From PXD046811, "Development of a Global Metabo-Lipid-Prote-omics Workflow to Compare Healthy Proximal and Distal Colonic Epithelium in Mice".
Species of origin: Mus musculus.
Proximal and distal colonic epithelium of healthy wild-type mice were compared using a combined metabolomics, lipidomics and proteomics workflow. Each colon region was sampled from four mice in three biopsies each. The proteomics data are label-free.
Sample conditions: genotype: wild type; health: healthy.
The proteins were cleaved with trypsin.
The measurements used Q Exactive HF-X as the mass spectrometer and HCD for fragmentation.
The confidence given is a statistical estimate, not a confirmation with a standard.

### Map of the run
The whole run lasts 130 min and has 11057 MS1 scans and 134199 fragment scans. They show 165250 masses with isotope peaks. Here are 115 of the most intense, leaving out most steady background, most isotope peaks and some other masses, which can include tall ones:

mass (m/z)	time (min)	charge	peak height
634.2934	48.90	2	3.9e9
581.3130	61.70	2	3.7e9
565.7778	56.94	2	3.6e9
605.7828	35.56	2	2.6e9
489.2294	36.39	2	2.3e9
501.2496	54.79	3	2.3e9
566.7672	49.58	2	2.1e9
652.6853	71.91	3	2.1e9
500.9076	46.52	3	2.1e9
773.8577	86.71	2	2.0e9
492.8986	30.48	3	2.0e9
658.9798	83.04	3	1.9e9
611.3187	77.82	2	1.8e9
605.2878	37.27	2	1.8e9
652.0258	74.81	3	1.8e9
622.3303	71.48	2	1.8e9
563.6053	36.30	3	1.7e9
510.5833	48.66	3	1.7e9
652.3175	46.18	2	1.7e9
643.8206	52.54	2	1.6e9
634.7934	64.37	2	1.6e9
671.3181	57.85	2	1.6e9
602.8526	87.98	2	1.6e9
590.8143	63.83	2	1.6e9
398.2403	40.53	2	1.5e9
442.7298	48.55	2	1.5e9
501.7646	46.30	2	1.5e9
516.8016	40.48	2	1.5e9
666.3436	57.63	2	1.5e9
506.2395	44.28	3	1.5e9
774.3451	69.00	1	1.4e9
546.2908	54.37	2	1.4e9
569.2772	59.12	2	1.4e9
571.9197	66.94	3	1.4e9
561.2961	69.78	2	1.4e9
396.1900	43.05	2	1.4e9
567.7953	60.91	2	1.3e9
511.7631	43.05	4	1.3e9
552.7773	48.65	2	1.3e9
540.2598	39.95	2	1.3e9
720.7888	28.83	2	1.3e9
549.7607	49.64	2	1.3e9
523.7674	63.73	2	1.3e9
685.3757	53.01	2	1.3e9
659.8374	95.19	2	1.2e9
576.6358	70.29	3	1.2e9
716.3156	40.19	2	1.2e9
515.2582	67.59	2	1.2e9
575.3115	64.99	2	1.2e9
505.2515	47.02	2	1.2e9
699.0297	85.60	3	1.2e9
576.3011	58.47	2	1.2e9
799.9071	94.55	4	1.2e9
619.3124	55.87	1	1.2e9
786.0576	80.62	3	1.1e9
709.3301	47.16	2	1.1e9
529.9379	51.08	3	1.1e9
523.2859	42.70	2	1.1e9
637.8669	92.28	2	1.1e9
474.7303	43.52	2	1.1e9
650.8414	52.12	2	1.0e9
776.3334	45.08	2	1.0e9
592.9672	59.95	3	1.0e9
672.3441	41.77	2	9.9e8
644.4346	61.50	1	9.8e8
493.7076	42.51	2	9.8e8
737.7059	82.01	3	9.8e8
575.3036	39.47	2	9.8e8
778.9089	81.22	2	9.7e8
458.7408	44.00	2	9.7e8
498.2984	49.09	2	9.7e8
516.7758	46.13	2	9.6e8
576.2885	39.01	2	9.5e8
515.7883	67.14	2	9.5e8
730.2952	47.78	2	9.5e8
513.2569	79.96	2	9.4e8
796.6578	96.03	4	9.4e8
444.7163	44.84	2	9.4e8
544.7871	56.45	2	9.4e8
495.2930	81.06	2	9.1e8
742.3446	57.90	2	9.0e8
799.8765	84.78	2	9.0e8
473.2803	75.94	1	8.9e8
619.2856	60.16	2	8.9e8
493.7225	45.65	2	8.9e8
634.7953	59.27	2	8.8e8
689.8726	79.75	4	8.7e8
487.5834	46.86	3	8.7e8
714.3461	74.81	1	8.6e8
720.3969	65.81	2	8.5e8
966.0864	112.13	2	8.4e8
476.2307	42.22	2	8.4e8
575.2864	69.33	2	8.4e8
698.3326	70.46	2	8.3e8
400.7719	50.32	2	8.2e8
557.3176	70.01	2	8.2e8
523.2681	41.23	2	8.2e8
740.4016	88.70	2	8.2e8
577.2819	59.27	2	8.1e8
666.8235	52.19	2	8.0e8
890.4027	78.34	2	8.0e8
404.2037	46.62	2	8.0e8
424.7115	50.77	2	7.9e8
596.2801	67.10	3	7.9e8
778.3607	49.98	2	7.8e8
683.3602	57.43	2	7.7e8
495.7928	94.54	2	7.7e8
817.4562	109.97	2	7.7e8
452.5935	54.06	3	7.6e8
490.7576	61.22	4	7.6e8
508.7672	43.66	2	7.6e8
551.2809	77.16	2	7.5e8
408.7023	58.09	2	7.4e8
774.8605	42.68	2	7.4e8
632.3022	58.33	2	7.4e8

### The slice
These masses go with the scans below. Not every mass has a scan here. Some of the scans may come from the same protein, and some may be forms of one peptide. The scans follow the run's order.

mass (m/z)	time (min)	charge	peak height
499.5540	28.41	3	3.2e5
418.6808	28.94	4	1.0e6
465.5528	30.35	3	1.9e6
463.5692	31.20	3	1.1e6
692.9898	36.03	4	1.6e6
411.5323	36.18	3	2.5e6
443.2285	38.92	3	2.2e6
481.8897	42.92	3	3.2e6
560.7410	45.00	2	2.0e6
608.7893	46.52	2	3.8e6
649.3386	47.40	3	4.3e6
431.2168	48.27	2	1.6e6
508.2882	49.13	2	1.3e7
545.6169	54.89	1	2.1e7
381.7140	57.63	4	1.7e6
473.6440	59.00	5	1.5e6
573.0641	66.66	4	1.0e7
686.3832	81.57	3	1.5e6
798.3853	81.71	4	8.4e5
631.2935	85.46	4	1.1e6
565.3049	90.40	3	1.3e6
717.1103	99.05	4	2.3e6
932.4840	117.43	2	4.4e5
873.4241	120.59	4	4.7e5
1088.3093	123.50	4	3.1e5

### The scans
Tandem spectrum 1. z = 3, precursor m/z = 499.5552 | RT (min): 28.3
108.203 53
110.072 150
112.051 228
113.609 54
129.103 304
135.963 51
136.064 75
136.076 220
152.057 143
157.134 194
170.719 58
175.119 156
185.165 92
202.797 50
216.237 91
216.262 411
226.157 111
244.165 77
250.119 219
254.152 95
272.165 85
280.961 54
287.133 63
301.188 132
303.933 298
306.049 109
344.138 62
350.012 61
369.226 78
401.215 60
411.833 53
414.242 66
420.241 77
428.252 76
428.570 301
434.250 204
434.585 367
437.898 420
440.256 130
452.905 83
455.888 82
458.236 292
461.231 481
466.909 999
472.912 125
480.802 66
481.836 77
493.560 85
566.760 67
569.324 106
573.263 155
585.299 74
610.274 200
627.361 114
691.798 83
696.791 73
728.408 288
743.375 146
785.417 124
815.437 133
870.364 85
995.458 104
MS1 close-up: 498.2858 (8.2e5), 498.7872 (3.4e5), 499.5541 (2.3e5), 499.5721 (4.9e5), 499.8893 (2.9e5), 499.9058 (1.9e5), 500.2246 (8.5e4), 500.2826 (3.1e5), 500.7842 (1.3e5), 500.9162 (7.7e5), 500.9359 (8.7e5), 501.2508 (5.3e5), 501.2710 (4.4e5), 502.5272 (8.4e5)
Proposed sequence: NYSHHN[Deamidated]GLDGPER (good)
Identified fragments: y4 (458.236) | imm Y (136.076) | a2 (250.119) | y11²⁺ (610.274) | y1 (175.119) | y5 (573.263) | imm H (110.072) | y7 (743.375) | y9 (995.458) | prec-H2O³⁺ (493.560) | y12²⁺ (691.798) | y10²⁺ (566.760) | y5²⁺ (287.133) | y3 (401.215)

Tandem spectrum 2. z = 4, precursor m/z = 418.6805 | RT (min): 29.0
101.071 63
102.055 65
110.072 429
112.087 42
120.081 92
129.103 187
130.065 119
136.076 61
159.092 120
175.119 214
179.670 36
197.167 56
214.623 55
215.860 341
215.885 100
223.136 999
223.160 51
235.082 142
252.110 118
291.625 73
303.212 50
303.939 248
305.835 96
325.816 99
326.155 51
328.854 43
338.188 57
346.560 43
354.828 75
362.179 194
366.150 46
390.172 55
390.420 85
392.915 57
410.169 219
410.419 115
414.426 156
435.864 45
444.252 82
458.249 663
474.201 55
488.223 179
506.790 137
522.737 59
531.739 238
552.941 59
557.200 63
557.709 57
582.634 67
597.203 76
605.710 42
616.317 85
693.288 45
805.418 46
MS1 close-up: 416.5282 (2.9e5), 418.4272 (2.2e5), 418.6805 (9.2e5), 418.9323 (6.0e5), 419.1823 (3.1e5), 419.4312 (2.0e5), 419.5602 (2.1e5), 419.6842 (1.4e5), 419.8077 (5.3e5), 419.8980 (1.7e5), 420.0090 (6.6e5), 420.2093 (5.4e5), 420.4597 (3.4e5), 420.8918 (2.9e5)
Proposed sequence: NHDGWSHDYDNRR (firm)
Identified fragments: y3²⁺ (223.136) | imm H (110.072) | y8²⁺ (531.739) | y1 (175.119) | y5²⁺ (362.179) | y7²⁺ (488.223) | prec-NH3⁴⁺ (414.426) | b2-NH3 (235.082) | imm W (159.092) | b2 (252.110) | y7³⁺ (325.816) | y12⁴⁺ isotope (390.420) | y8³⁺ (354.828) | imm Y (136.076) | y8-H2O²⁺ (522.737) | y11³⁺ (474.201) | y3-NH3²⁺ (214.623) | y12⁴⁺ (390.172) | y10³⁺ (435.864) | b10-NH3²⁺ (605.710) | imm R-NH3 (112.087)

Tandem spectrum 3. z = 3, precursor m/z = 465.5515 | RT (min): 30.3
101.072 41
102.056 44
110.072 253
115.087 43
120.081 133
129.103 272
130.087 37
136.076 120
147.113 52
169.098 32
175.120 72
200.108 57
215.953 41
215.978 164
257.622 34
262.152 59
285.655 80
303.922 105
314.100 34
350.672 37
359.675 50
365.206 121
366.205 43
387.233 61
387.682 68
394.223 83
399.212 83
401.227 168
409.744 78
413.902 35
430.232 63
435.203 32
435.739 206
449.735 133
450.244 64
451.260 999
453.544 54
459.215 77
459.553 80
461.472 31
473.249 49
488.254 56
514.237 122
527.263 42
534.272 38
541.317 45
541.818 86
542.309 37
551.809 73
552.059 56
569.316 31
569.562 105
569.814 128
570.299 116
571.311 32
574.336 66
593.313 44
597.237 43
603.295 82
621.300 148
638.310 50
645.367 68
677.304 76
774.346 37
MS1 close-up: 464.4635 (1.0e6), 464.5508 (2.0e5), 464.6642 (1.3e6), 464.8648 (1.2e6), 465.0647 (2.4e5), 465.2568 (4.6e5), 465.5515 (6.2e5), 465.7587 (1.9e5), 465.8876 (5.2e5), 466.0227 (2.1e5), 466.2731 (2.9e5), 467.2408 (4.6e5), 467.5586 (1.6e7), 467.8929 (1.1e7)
Proposed sequence: YRDVSPYDHSR (good)
Identified fragments: imm H (110.072) | b5 (621.300) | y4 (514.237) | imm Y (136.076) | y3 (399.212) | b5-H2O (603.295) | prec-H2O³⁺ (459.553) | y5 (677.304) | y1 (175.120) | y6²⁺ (387.682) | y2 (262.152) | y3²⁺ (200.108) | b6²⁺ (359.675) | b4 (534.272) | b6-H2O²⁺ (350.672) | y6 (774.346) | y4²⁺ (257.622) | b3 (435.203)

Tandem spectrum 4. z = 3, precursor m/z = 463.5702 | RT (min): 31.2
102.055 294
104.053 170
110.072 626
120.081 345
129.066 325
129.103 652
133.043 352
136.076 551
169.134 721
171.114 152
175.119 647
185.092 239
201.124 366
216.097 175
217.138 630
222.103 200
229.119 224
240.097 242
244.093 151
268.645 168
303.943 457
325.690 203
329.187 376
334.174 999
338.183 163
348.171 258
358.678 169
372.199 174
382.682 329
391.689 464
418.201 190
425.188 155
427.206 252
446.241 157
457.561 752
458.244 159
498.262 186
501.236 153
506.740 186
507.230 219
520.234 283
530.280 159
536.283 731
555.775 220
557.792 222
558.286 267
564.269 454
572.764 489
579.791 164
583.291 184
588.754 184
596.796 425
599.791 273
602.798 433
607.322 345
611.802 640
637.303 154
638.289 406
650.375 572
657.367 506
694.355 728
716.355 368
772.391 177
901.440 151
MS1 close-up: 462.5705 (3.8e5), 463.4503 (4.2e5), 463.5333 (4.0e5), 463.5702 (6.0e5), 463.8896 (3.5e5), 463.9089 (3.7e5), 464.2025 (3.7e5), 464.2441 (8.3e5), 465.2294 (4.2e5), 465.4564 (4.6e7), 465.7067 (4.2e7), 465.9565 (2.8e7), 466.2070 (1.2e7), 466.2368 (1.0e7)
Proposed sequence: RSQWHSAPYTR (good)
Identified fragments: prec-H2O³⁺ (457.561) | y4 (536.283) | y6 (694.355) | y1 (175.119) | imm H (110.072) | imm Y (136.076) | b6²⁺ (391.689) | y9-H2O²⁺ (564.269) | y5 (607.322) | b6-H2O²⁺ (382.682) | b4 (558.286) | b5²⁺ (348.171) | b7²⁺ (427.206) | b7-H2O²⁺ (418.201) | b3 (372.199) | y4²⁺ (268.645) | a4 (530.280)

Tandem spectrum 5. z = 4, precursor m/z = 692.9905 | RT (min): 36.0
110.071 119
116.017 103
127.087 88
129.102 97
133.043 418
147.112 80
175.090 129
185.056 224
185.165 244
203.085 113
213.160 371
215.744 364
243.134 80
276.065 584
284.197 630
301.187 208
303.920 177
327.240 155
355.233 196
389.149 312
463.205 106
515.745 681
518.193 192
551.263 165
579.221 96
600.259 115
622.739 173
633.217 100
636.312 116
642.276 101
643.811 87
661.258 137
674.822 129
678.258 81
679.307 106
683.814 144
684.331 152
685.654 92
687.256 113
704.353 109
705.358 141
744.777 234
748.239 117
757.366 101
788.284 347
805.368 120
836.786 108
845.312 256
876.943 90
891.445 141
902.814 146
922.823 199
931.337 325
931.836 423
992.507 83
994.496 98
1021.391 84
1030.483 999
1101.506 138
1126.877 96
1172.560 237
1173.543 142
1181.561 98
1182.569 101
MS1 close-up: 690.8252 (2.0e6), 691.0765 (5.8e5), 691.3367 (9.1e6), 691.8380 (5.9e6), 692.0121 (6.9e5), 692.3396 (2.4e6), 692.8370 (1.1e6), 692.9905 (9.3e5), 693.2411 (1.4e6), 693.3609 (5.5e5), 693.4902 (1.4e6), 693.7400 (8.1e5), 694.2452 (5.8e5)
Proposed sequence: C[Carbamidomethyl]DLEDDC[Carbamidomethyl]GDNSDESHC[Carbamidomethyl]EMHQC[Carbamidomethyl]R (firm)
Identified fragments: b2 (276.065) | y15²⁺ isotope (931.836) | a1 (133.043) | y12²⁺ (788.284) | y15²⁺ (931.337) | b3 (389.149) | y13²⁺ (845.312) | y11²⁺ (744.777) | y15-NH3²⁺ (922.823) | b4 (518.193) | y9²⁺ (622.739) | y14²⁺ (902.814) | imm H (110.071) | b6 (748.239) | y4 (600.259) | y10²⁺ (687.256) | y13-NH3²⁺ (836.786) | y3 (463.205) | b5 (633.217) | y8²⁺ (579.221) | y10-H2O²⁺ (678.258)

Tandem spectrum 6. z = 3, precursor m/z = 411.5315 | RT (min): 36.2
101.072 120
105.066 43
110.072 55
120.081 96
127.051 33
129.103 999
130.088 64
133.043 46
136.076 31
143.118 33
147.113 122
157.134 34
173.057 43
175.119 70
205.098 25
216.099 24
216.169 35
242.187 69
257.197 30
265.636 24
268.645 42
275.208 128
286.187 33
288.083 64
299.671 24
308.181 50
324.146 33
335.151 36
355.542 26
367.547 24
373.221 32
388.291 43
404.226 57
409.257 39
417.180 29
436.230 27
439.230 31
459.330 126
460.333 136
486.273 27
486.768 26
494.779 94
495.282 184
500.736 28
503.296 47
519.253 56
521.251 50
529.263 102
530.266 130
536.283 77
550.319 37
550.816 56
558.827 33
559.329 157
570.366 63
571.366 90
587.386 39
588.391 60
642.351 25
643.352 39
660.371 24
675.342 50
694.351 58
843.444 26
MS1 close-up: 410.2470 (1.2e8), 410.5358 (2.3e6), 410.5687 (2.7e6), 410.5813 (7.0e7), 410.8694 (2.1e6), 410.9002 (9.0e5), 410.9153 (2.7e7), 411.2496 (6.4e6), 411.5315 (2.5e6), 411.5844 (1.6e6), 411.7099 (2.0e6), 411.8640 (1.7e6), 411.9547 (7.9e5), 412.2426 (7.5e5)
Relative to scan 4, the neutral mass is about 156.12 Da lighter. Recurring here: scan 4's y1, y4, y4²⁺ and y6.
Proposed sequence: SQWHSAPYTR (good)
Identified fragments: imm Q (101.072) | y4 (536.283) | y1 (175.119) | y6 (694.351) | y4-NH3 (519.253) | imm H (110.072) | y4²⁺ (268.645) | y3 (439.230) | imm Y (136.076) | y8-NH3²⁺ (500.736) | b2 (216.099)
Looks chimeric with: LKGDDLQAIKK (3+, m/z 410.25): y1 (147.113) | b2 (242.187) | y2 (275.208) | y3 (388.291) | y4 (459.330) | b5 (529.263) | y5 (587.386)

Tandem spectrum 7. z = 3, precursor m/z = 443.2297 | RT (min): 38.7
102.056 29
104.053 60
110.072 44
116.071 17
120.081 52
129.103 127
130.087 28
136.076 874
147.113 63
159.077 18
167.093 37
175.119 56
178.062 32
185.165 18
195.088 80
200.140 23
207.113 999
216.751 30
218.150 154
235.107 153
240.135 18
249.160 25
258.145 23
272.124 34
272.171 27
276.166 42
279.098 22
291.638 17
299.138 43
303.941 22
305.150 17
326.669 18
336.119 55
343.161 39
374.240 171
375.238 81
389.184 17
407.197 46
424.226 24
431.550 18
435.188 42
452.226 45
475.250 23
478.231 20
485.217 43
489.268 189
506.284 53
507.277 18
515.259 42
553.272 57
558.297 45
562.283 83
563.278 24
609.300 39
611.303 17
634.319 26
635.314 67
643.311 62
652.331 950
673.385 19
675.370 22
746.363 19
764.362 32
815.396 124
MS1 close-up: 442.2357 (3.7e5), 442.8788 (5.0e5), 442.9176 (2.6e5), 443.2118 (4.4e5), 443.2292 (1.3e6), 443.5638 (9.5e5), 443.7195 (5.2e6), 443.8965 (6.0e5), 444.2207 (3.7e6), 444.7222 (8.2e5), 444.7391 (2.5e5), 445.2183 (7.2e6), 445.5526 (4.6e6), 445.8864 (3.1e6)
Proposed sequence: GHQKLEEMVTR (good)
Identified fragments: y3 (375.238) | b2 (195.088) | y5 (635.314) | imm M (104.053) | y1 (175.119) | y4 (506.284) | y9-H2O²⁺ (558.297) | imm H (110.072) | y2 (276.166) | a2 (167.093) | y6 (764.362) | imm E (102.056) | y10³⁺ (424.226) | b6-H2O (675.370) | y6-H2O (746.363)

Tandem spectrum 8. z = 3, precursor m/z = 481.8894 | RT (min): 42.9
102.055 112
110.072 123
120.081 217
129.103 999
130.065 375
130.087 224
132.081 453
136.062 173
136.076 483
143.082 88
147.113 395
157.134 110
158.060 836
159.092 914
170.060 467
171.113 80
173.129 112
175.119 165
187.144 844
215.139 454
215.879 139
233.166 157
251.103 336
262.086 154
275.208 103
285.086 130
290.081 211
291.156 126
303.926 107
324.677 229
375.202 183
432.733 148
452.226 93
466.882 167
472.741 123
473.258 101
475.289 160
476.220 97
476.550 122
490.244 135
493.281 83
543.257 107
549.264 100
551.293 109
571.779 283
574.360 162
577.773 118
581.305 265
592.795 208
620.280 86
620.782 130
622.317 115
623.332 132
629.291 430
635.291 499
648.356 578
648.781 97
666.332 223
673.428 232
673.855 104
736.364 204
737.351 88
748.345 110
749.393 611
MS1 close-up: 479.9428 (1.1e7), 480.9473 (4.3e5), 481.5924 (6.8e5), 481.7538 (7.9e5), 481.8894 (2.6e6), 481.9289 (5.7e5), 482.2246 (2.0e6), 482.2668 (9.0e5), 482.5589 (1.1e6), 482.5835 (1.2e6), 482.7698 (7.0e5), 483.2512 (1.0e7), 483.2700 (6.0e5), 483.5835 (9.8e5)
Proposed sequence: WDYDKNEW[Dioxidation]KK (good)
Identified fragments: y1-H2O (129.103) | imm W (159.092) | imm Y (136.076) | y9²⁺ (629.291) | y1 (147.113) | y8²⁺ (571.779) | y1-NH3 (130.087) | y5 (736.364) | y6²⁺ (432.733) | y7²⁺ (490.244) | y9-NH3²⁺ (620.782) | prec-NH3³⁺ isotope (476.550) | y4 (622.317) | imm E (102.055) | y2 (275.208) | prec-NH3³⁺ (476.220) | y9-H2O²⁺ (620.280) | y3 (493.281)

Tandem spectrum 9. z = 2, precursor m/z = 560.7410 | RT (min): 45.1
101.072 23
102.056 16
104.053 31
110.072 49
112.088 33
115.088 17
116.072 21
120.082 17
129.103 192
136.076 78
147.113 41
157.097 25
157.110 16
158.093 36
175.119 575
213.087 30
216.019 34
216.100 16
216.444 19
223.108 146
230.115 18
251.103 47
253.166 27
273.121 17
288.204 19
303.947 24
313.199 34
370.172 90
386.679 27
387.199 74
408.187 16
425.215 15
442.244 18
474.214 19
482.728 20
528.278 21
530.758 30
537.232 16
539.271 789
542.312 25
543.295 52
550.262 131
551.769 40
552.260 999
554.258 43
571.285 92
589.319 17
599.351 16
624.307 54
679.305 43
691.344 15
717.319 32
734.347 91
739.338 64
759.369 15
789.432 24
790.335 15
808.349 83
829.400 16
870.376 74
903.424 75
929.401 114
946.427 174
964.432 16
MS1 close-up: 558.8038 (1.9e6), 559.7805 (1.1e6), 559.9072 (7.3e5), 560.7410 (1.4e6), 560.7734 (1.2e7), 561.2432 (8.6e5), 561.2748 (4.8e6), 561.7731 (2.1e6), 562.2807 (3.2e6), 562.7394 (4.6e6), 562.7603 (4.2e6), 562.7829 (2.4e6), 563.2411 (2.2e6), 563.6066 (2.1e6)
Proposed sequence: SYMDGSAAYR (good)
Identified fragments: y1 (175.119) | a2 (223.108) | y5-NH3 (550.262) | y7²⁺ (370.172) | imm Y (136.076) | y8 (870.376) | y7 (739.338) | y6 (624.307) | b2 (251.103) | y1-NH3 (158.093) | imm R-NH3 (112.088) | imm M (104.053) | internal SAA (230.115) | internal GSA (216.100) | y1-H2O (157.110)

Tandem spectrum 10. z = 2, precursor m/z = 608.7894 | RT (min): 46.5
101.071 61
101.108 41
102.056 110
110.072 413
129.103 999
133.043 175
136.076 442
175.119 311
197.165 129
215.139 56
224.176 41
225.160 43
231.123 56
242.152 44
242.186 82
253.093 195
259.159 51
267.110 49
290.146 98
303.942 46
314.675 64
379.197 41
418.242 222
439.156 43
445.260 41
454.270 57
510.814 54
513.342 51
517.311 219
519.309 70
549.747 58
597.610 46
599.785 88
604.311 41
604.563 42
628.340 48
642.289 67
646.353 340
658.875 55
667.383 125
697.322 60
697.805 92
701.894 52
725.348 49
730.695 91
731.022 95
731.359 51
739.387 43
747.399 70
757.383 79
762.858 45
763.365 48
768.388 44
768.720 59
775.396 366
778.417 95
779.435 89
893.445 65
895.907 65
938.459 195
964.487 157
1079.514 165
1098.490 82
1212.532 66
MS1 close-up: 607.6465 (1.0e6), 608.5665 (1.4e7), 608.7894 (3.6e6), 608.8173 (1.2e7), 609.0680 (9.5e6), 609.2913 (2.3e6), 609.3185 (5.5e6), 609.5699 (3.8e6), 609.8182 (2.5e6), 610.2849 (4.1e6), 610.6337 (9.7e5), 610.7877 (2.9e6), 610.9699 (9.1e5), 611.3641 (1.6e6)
Proposed sequence: HDADGLQASFR (firm)
Identified fragments: imm H (110.072) | y1 (175.119) | b2 (253.093) | y10 (1079.514) | y9 (964.487) | y7 (778.417) | prec-H2O²⁺ (599.785) | y8 (893.445) | imm Q (101.071) | b4 (439.156)

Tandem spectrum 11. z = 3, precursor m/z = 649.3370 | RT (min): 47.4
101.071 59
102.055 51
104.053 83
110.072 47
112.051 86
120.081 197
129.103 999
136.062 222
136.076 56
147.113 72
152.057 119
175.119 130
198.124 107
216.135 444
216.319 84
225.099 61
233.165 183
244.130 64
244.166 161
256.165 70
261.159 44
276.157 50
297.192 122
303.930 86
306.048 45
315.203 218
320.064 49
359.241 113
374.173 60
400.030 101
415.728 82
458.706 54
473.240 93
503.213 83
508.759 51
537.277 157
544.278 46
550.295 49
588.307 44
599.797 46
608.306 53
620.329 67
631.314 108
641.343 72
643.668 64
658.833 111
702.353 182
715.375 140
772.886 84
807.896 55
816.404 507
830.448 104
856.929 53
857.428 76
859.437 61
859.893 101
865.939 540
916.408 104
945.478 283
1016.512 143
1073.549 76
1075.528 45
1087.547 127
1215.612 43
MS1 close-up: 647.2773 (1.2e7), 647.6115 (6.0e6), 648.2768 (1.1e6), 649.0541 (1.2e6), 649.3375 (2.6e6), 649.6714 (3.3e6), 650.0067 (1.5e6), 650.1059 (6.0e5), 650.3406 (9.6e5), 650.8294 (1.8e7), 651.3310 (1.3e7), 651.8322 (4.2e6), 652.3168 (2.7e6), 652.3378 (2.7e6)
Proposed sequence: LEEMVTRLDQEVAEVGK (good)
Identified fragments: y1-H2O (129.103) | b9 (1087.547) | imm M (104.053) | b4 (503.213) | y1 (147.113) | prec-NH3³⁺ (643.668) | b7 (859.437) | imm Q (101.071) | b10²⁺ (608.306) | imm E (102.055) | b10-NH3²⁺ (599.797) | b9²⁺ (544.278) | b10 (1215.612)
Looks chimeric with: SKVSDLTQAANKNNDALR (3+, m/z 649.01): y1 (175.119) | b2 (216.135) | b3 (315.203) | y3 (359.241) | y6 (702.353) | y7 (830.448)

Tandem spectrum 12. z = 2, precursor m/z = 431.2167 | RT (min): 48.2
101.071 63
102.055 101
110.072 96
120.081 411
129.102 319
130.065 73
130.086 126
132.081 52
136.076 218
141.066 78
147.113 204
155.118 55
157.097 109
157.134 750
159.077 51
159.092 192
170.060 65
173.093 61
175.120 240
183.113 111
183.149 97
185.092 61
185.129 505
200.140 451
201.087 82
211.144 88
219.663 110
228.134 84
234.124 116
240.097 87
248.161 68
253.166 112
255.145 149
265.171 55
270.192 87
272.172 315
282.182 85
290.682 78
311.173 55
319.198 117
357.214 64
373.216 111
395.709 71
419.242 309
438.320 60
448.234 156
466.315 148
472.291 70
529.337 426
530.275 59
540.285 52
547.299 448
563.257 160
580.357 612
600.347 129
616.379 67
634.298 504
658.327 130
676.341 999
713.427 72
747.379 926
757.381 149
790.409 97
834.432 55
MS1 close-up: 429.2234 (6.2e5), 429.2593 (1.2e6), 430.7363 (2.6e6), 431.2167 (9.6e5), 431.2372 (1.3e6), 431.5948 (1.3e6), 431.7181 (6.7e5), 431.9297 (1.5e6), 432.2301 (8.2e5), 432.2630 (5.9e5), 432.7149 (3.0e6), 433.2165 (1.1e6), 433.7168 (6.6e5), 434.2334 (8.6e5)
Proposed sequence: NLADC[Carbamidomethyl]LR (fair); alternatively NLADLC[Carbamidomethyl]R (speculative)
Identified fragments for the leading candidate: y6 (747.379) | y5 (634.298) | a2 (200.140) | y1 (175.120) | y4 (563.257) | y3 (448.234) | b2 (228.134)
Looks chimeric with: LRPVNPSPLATK (3+, m/z 431.59): y1 (147.113) | y2 (248.161) | b2 (270.192) | y3 (319.198) | b4 (466.315) | y5 (529.337) | b5 (580.357)

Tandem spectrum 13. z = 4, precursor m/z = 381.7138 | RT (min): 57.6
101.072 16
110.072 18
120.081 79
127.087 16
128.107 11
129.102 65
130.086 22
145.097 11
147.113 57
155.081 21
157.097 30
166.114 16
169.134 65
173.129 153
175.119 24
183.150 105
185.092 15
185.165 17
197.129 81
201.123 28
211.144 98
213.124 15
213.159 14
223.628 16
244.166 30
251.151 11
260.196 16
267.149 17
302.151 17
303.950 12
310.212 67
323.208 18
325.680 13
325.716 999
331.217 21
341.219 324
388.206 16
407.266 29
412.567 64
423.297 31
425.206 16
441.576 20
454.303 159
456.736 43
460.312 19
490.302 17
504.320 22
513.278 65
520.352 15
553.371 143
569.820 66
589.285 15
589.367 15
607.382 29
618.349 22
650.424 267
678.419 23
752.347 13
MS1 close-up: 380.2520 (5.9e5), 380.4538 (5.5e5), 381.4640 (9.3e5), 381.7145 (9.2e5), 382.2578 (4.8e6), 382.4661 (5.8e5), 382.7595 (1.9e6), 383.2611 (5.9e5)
Proposed sequence: TVSPLLHLSEDRR via the M+1 peak (firm)
Identified fragments: a2 (173.129) | y9²⁺ (569.820) | y8²⁺ (513.278) | y10³⁺ (412.567) | y7²⁺ (456.736) | b2 (201.123) | y1 (175.119) | y10²⁺ (618.349) | y2 (331.217) | y11³⁺ (441.576) | imm H (110.072) | y3²⁺ (223.628) | y2²⁺ (166.114) | y6²⁺ (388.206)

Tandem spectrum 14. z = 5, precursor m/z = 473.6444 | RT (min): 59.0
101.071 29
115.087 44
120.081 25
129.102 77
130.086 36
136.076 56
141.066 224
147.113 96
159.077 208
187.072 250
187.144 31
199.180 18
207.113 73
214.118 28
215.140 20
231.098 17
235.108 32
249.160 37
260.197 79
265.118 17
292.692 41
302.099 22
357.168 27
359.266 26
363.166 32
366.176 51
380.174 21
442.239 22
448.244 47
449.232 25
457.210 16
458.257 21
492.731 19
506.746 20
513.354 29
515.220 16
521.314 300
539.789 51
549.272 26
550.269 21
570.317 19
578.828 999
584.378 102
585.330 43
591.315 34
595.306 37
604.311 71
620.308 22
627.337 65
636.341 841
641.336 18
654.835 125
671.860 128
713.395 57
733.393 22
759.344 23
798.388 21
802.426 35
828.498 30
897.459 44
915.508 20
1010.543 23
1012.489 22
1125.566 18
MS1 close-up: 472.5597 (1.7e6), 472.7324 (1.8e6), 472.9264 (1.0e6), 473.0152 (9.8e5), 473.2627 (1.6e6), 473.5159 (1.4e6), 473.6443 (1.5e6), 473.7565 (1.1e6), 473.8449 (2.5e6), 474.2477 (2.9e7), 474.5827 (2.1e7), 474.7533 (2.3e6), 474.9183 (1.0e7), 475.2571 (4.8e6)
Proposed sequence: FSYMAIIEGAKYTKGDSNIQK (tentative)
Identified fragments: y1 (147.113) | y1-H2O (129.102) | a2 (207.113) | imm Y (136.076) | y1-NH3 (130.086) | b14²⁺ (802.426) | b2 (235.108) | imm Q (101.071) | imm F (120.081) | b9 (1012.489) | y11²⁺ (641.336)

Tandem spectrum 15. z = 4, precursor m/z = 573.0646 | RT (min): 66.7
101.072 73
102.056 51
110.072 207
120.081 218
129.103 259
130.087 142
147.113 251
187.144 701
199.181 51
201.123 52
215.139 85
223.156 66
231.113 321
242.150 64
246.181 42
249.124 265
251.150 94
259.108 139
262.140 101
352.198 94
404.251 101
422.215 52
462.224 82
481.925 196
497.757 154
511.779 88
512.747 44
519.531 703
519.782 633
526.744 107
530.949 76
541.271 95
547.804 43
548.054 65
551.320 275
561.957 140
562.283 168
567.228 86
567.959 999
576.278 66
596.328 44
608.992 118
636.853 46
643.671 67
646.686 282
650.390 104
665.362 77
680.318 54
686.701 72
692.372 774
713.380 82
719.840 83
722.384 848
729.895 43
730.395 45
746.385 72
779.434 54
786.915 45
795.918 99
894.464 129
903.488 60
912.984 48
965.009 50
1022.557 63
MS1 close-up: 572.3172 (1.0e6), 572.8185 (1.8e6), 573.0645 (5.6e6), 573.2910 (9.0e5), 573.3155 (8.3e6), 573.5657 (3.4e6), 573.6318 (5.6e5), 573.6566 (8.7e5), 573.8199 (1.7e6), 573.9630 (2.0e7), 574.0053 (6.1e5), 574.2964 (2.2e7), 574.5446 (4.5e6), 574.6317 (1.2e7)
Proposed sequence: TIHLSSIRPPRLEGDNIQDK (good)
Identified fragments: y18³⁺ (692.372) | y18⁴⁺ (519.531) | a2 (187.144) | y18⁴⁺ isotope (519.782) | y17³⁺ (646.686) | y1-H2O (129.103) | y1 (147.113) | imm H (110.072) | y1-NH3 (130.087) | y16³⁺ (608.992) | y2 (262.140) | b3 (352.198) | b2 (215.139) | imm Q (101.072) | y19⁴⁺ isotope (548.054) | imm E (102.056) | y16²⁺ (912.984) | b16³⁺ (596.328) | y19⁴⁺ (547.804)
Looks chimeric with: EFGGGHIKDEVFGTVK (3+, m/z 573.96): y2 (246.181) | y4 (404.251) | y5 (551.320) | y6 (650.390) | y7 (779.434) | y8 (894.464) | y9 (1022.557)

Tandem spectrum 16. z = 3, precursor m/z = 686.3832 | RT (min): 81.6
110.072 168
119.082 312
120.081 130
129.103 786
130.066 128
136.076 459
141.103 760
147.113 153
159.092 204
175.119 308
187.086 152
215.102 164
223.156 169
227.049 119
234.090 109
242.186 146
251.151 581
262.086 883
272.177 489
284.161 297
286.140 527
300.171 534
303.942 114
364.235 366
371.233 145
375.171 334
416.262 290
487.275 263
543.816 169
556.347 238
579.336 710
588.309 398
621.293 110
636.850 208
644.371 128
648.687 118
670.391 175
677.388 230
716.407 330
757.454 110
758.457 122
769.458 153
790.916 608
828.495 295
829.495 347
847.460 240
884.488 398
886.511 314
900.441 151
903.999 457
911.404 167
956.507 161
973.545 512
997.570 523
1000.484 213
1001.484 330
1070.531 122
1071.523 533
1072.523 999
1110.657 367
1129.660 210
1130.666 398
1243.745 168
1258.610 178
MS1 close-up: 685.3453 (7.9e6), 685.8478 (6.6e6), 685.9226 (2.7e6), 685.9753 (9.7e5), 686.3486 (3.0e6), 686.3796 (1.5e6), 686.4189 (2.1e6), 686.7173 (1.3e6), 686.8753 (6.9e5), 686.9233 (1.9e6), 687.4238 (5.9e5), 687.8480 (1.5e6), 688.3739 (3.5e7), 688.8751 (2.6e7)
Proposed sequence: LHLLPC[Carbamidomethyl]DVLVSRPAPVDR (good)
Identified fragments: y14²⁺ (790.916) | b2 (251.151) | y16²⁺ (903.999) | b3 (364.235) | y1 (175.119) | y15²⁺ (847.460) | a2 (223.156) | imm H (110.072) | y17³⁺ (648.687)
Looks chimeric with: KLSTIALALGVER (2+, m/z 685.92): b2 (242.186) | y6 (644.371) | y7 (757.454) | y8 (828.495) | y11 (1129.660)

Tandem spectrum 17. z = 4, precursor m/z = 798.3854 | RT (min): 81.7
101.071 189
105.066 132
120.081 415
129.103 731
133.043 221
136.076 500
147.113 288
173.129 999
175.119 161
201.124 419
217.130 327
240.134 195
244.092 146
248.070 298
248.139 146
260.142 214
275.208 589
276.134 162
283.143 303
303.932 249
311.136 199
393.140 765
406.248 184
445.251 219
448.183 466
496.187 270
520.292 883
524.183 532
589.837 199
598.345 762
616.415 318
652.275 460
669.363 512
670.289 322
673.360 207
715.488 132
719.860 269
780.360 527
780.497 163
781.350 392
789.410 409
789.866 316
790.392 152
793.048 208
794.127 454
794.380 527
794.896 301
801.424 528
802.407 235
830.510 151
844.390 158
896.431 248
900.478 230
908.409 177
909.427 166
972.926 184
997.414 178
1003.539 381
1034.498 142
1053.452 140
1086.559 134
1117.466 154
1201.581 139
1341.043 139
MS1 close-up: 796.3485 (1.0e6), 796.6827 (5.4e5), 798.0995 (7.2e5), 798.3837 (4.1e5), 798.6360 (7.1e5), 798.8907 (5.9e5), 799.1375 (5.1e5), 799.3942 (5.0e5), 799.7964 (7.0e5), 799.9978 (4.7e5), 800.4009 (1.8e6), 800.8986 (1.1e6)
Proposed sequence: ENVKEYLQTHWEEEEC[Carbamidomethyl]QQDVSLLRK (good)
Identified fragments: y1-H2O (129.103) | prec-NH3⁴⁺ isotope (794.380) | imm Y (136.076) | prec-NH3⁴⁺ (794.127) | y5 (616.415) | y1 (147.113) | imm C(cam) (133.043) | imm Q (101.071) | b15²⁺ (972.926) | b14²⁺ (908.409) | y7 (830.510) | b2 (244.092) | y16-H2O²⁺ (1034.498) | y6 (715.488)

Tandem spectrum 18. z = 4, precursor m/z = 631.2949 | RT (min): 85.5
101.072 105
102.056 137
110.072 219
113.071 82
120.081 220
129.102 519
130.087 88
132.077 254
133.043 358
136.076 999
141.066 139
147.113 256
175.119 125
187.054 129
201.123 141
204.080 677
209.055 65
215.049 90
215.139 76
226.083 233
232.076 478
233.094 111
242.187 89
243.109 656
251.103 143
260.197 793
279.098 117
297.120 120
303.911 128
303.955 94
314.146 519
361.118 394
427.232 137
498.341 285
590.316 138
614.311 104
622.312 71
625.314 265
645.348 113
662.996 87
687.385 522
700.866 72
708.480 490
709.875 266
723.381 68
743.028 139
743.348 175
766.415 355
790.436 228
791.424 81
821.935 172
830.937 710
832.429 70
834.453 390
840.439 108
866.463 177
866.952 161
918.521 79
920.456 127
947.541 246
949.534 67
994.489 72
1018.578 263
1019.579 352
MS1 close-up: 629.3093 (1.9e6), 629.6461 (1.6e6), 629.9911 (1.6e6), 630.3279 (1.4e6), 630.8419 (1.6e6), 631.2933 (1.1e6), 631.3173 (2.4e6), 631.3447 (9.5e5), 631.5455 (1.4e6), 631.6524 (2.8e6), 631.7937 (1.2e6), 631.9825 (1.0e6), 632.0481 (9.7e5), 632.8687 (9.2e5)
Proposed sequence: YDQEFC[Carbamidomethyl]FSHNGYHEPLPLLR (good)
Identified fragments: imm Y (136.076) | y6 (708.480) | imm C(cam) (133.043) | y4 (498.341) | imm F (120.081) | imm H (110.072) | a2 (251.103) | imm E (102.056) | y15²⁺ (920.456) | y1 (175.119) | b2 (279.098) | y14²⁺ (840.439) | imm Q (101.072) | y16³⁺ (662.996) | y12²⁺ (723.381)

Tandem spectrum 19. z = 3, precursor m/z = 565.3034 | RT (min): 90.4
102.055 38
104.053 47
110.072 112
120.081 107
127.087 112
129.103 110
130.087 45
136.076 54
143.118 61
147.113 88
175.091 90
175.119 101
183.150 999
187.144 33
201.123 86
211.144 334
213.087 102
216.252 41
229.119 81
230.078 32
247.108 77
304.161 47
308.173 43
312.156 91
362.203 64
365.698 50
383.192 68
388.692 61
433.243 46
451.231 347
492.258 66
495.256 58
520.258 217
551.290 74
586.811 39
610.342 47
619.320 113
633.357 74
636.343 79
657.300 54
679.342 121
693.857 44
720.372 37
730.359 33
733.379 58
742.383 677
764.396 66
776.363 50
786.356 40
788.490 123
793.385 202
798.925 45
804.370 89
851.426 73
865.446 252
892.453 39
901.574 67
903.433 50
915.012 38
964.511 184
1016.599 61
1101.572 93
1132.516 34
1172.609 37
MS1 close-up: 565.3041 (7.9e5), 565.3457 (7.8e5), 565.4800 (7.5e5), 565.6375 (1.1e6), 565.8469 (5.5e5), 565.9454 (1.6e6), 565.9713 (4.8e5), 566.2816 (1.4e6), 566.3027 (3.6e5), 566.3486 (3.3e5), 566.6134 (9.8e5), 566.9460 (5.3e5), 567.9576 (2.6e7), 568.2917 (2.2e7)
Proposed sequence: PLPDVAHVTMLSASQK (firm)
Identified fragments: a2 (183.150) | y14²⁺ (742.383) | b2 (211.144) | y8 (865.446) | y9 (964.511) | internal PDVAHV (619.320) | imm H (110.072) | y1-H2O (129.103) | internal PD (213.087) | y10 (1101.572) | internal PDV (312.156) | y1 (147.113) | internal VT (201.123) | y12²⁺ (636.343) | y10²⁺ (551.290) | y6 (633.357) | internal PDVA (383.192) | y7 (764.396) | y3 (362.203) | y14-H2O²⁺ (733.379) | y14³⁺ (495.256) | b7²⁺ (365.698) | imm M (104.053) | y4 (433.243) | y15²⁺ (798.925) | y1-NH3 (130.087) | y13²⁺ (693.857) | internal VAH (308.173) | y11²⁺ (586.811) | y11 (1172.609)

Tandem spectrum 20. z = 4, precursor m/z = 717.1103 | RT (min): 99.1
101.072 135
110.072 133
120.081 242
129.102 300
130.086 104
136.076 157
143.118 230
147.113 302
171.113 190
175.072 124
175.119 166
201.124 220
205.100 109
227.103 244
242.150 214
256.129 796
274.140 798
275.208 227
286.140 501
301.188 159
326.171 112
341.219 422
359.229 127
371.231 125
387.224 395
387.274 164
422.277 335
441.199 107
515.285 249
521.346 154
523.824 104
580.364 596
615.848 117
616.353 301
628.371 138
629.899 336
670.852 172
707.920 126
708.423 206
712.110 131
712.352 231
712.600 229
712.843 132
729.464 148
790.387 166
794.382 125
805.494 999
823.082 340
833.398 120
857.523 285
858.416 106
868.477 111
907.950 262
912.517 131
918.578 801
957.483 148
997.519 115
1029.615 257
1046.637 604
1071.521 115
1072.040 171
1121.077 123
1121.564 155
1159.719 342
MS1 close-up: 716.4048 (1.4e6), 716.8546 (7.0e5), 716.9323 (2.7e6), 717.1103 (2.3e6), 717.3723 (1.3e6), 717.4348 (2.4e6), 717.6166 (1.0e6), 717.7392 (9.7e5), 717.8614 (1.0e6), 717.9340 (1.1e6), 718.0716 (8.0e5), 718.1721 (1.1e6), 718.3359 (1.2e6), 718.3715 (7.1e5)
Proposed sequence: TRELENLQHTVEELQAQVHSMDGAK via the M+2 peak (speculative)
Identified fragments: y1 (147.113) | y1-H2O (129.102) | prec-NH3⁴⁺ (712.352) | prec-NH3⁴⁺ isotope (712.600) | y2-NH3 (201.124) | b13²⁺ (790.387) | b9 (1121.564) | imm Q (101.072) | imm H (110.072) | prec-H2O⁴⁺ (712.110) | y1-NH3 (130.086)

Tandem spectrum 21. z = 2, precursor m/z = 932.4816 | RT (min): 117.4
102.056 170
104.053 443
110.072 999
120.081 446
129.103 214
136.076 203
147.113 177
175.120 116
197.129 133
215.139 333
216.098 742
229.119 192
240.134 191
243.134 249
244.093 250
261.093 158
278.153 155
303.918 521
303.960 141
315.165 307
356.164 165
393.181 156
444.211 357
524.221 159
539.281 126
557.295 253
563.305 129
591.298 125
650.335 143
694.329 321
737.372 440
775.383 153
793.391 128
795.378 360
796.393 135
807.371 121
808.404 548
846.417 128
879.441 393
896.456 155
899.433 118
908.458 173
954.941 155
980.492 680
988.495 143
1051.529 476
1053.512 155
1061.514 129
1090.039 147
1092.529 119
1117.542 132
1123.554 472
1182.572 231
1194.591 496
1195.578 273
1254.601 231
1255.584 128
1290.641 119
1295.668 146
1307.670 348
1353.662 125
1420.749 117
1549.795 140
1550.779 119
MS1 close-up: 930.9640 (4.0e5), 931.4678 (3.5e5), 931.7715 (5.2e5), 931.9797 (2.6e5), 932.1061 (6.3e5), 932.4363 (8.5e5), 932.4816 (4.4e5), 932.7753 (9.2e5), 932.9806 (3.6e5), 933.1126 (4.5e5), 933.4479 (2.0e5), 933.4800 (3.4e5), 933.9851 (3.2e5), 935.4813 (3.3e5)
Proposed sequence: SQVEILASQLTGLMDMK (firm)
Identified fragments: b2 (216.098) | y11 (1194.591) | y10 (1123.554) | imm M (104.053) | y7 (795.378) | b4 (444.211) | y12 (1307.670) | y6 (694.329) | b3 (315.165) | b5 (557.295) | y1-H2O (129.103) | y1 (147.113) | y8 (908.458) | imm E (102.056) | y4 (524.221) | y3 (393.181) | y2 (278.153) | y14 (1549.795) | b5-H2O (539.281) | y12-NH3 (1290.641) | y13 (1420.749)

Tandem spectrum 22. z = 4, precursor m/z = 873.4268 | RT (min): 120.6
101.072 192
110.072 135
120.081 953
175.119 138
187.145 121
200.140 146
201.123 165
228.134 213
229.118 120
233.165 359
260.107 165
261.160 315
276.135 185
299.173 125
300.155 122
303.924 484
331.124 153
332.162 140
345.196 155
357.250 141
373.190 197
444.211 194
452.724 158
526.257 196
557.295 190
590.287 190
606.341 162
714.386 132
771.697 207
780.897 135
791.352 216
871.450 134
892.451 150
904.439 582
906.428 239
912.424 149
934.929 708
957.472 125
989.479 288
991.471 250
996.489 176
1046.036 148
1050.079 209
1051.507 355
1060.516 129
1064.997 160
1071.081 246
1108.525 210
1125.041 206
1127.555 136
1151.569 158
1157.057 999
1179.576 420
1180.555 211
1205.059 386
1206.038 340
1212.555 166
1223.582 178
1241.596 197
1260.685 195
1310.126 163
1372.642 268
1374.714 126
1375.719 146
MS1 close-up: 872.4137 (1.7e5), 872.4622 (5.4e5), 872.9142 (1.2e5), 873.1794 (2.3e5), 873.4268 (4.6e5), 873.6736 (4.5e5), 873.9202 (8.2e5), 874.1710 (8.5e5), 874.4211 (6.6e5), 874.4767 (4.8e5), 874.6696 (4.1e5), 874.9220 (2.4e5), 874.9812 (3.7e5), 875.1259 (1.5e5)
Proposed sequence: ISQDLLSNPLC[Carbamidomethyl]EQDQDFLHMVTALDTAMKR via the M+1 peak (good)
Identified fragments: imm F (120.081) | y20²⁺ (1205.059) | y18-H2O²⁺ (1051.507) | y19²⁺ (1125.041) | b4 (444.211) | imm Q (101.072) | b5 (557.295) | y17²⁺ (996.489) | b2 (201.123) | y22²⁺ (1310.126) | y5 (606.341) | internal SQD (331.124) | internal MVT (332.162) | y1 (175.119) | imm H (110.072) | b8 (871.450) | y18²⁺ (1060.516) | internal ALD (300.155)

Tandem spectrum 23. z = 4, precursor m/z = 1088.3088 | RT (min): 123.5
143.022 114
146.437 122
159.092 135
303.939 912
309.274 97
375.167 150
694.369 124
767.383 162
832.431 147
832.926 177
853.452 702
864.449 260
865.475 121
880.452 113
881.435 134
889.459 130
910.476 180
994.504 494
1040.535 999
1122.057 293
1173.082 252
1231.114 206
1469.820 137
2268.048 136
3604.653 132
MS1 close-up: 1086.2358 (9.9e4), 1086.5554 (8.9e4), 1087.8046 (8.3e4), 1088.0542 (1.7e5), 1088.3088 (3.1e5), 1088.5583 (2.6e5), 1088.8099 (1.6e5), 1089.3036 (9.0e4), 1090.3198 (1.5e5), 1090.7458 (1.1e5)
Proposed sequence: YRGNIYNIPIC[Carbamidomethyl]LWLLDTYPYNPPIC[Carbamidomethyl]FVKPTSSMTIK via the M+2 peak (good)
Identified fragments: y18²⁺ (1040.535) | y15²⁺ (853.452) | b8 (994.504) | y19²⁺ (1122.057) | y8 (864.449) | y16²⁺ (910.476) | b13²⁺ isotope (832.926) | b6 (767.383) | internal PYN (375.167) | b13²⁺ (832.431) | imm W (159.092) | b7 (881.435) | b14-NH3²⁺ (880.452)

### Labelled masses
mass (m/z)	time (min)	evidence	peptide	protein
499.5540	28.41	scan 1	NYSHHN[Deamidated]GLDGPER	Mta3
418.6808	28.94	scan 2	NHDGWSHDYDNRR	Rbm7
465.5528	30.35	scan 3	YRDVSPYDHSR	Ptpn2
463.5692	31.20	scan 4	RSQWHSAPYTR	Paox
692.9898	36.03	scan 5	C[Carbamidomethyl]DLEDDC[Carbamidomethyl]GDNSDESHC[Carbamidomethyl]EMHQC[Carbamidomethyl]R	Sorl1
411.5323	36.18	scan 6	SQWHSAPYTR	Paox
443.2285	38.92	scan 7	GHQKLEEMVTR	Tsg101
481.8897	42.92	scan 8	WDYDKNEW[Dioxidation]KK	Cox4i1
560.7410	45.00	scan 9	SYMDGSAAYR	Sorl1
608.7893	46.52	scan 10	HDADGLQASFR	Rnaseh2c
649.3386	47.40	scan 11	LEEMVTRLDQEVAEVGK	a variant or close relative of Tsg101
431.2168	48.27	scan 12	NLADC[Carbamidomethyl]LR (uncertain)	Psmb2, if the peptide is right
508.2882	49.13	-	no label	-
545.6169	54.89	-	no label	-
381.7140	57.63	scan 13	TVSPLLHLSEDRR via the M+1 peak	Bspry
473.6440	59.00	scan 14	FSYMAIIEGAKYTKGDSNIQK (only a guess)	Ptpn2, if the peptide is right
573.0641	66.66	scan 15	TIHLSSIRPPRLEGDNIQDK	Snd1
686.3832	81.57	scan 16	LHLLPC[Carbamidomethyl]DVLVSRPAPVDR	Rnaseh2c
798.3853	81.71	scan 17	ENVKEYLQTHWEEEEC[Carbamidomethyl]QQDVSLLRK	Enoph1
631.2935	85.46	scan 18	YDQEFC[Carbamidomethyl]FSHNGYHEPLPLLR	Bspry
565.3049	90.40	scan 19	PLPDVAHVTMLSASQK	Cox4i1
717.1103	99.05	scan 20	TRELENLQHTVEELQAQVHSMDGAK via the M+2 peak (only a guess)	Gripap1, if the peptide is right
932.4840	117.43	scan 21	SQVEILASQLTGLMDMK	Sorl1
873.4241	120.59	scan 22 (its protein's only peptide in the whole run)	ISQDLLSNPLC[Carbamidomethyl]EQDQDFLHMVTALDTAMKR via the M+1 peak	Bin3 (rests on one peptide)
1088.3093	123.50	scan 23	YRGNIYNIPIC[Carbamidomethyl]LWLLDTYPYNPPIC[Carbamidomethyl]FVKPTSSMTIK via the M+2 peak	Tsg101

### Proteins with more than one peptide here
- Scans 4 and 6: 2 peptides of Peroxisomal N(1)-acetyl-spermine/spermidine oxidase (Paox, Q8C0L6). These scans cover residues 417-427 of its 504 residues.
- Scans 5, 9 and 21: 3 peptides of Sortilin-related receptor (Sorl1, O88307). These scans cover residues 905-914, 992-1008 and 1138-1159 of its 2215 residues.
- Scans 7, 11 and 23: 3 peptides of Tumor susceptibility gene 101 protein (Tsg101, Q61187) or of its close relatives.
- Scans 8 and 19: 2 peptides of Cytochrome c oxidase subunit 4 isoform 1, mitochondrial (Cox4i1, P19783). These scans cover residues 45-60 and 160-169 of its 169 residues.
- Scans 10 and 16: 2 peptides of Ribonuclease H2 subunit C (Rnaseh2c, Q9CQ18). These scans cover residues 29-46 and 54-64 of its 166 residues.
- Scans 13 and 18: 2 peptides of B box and SPRY domain-containing protein (Bspry, Q80YW5). These scans cover residues 286-298 and 378-397 of its 473 residues.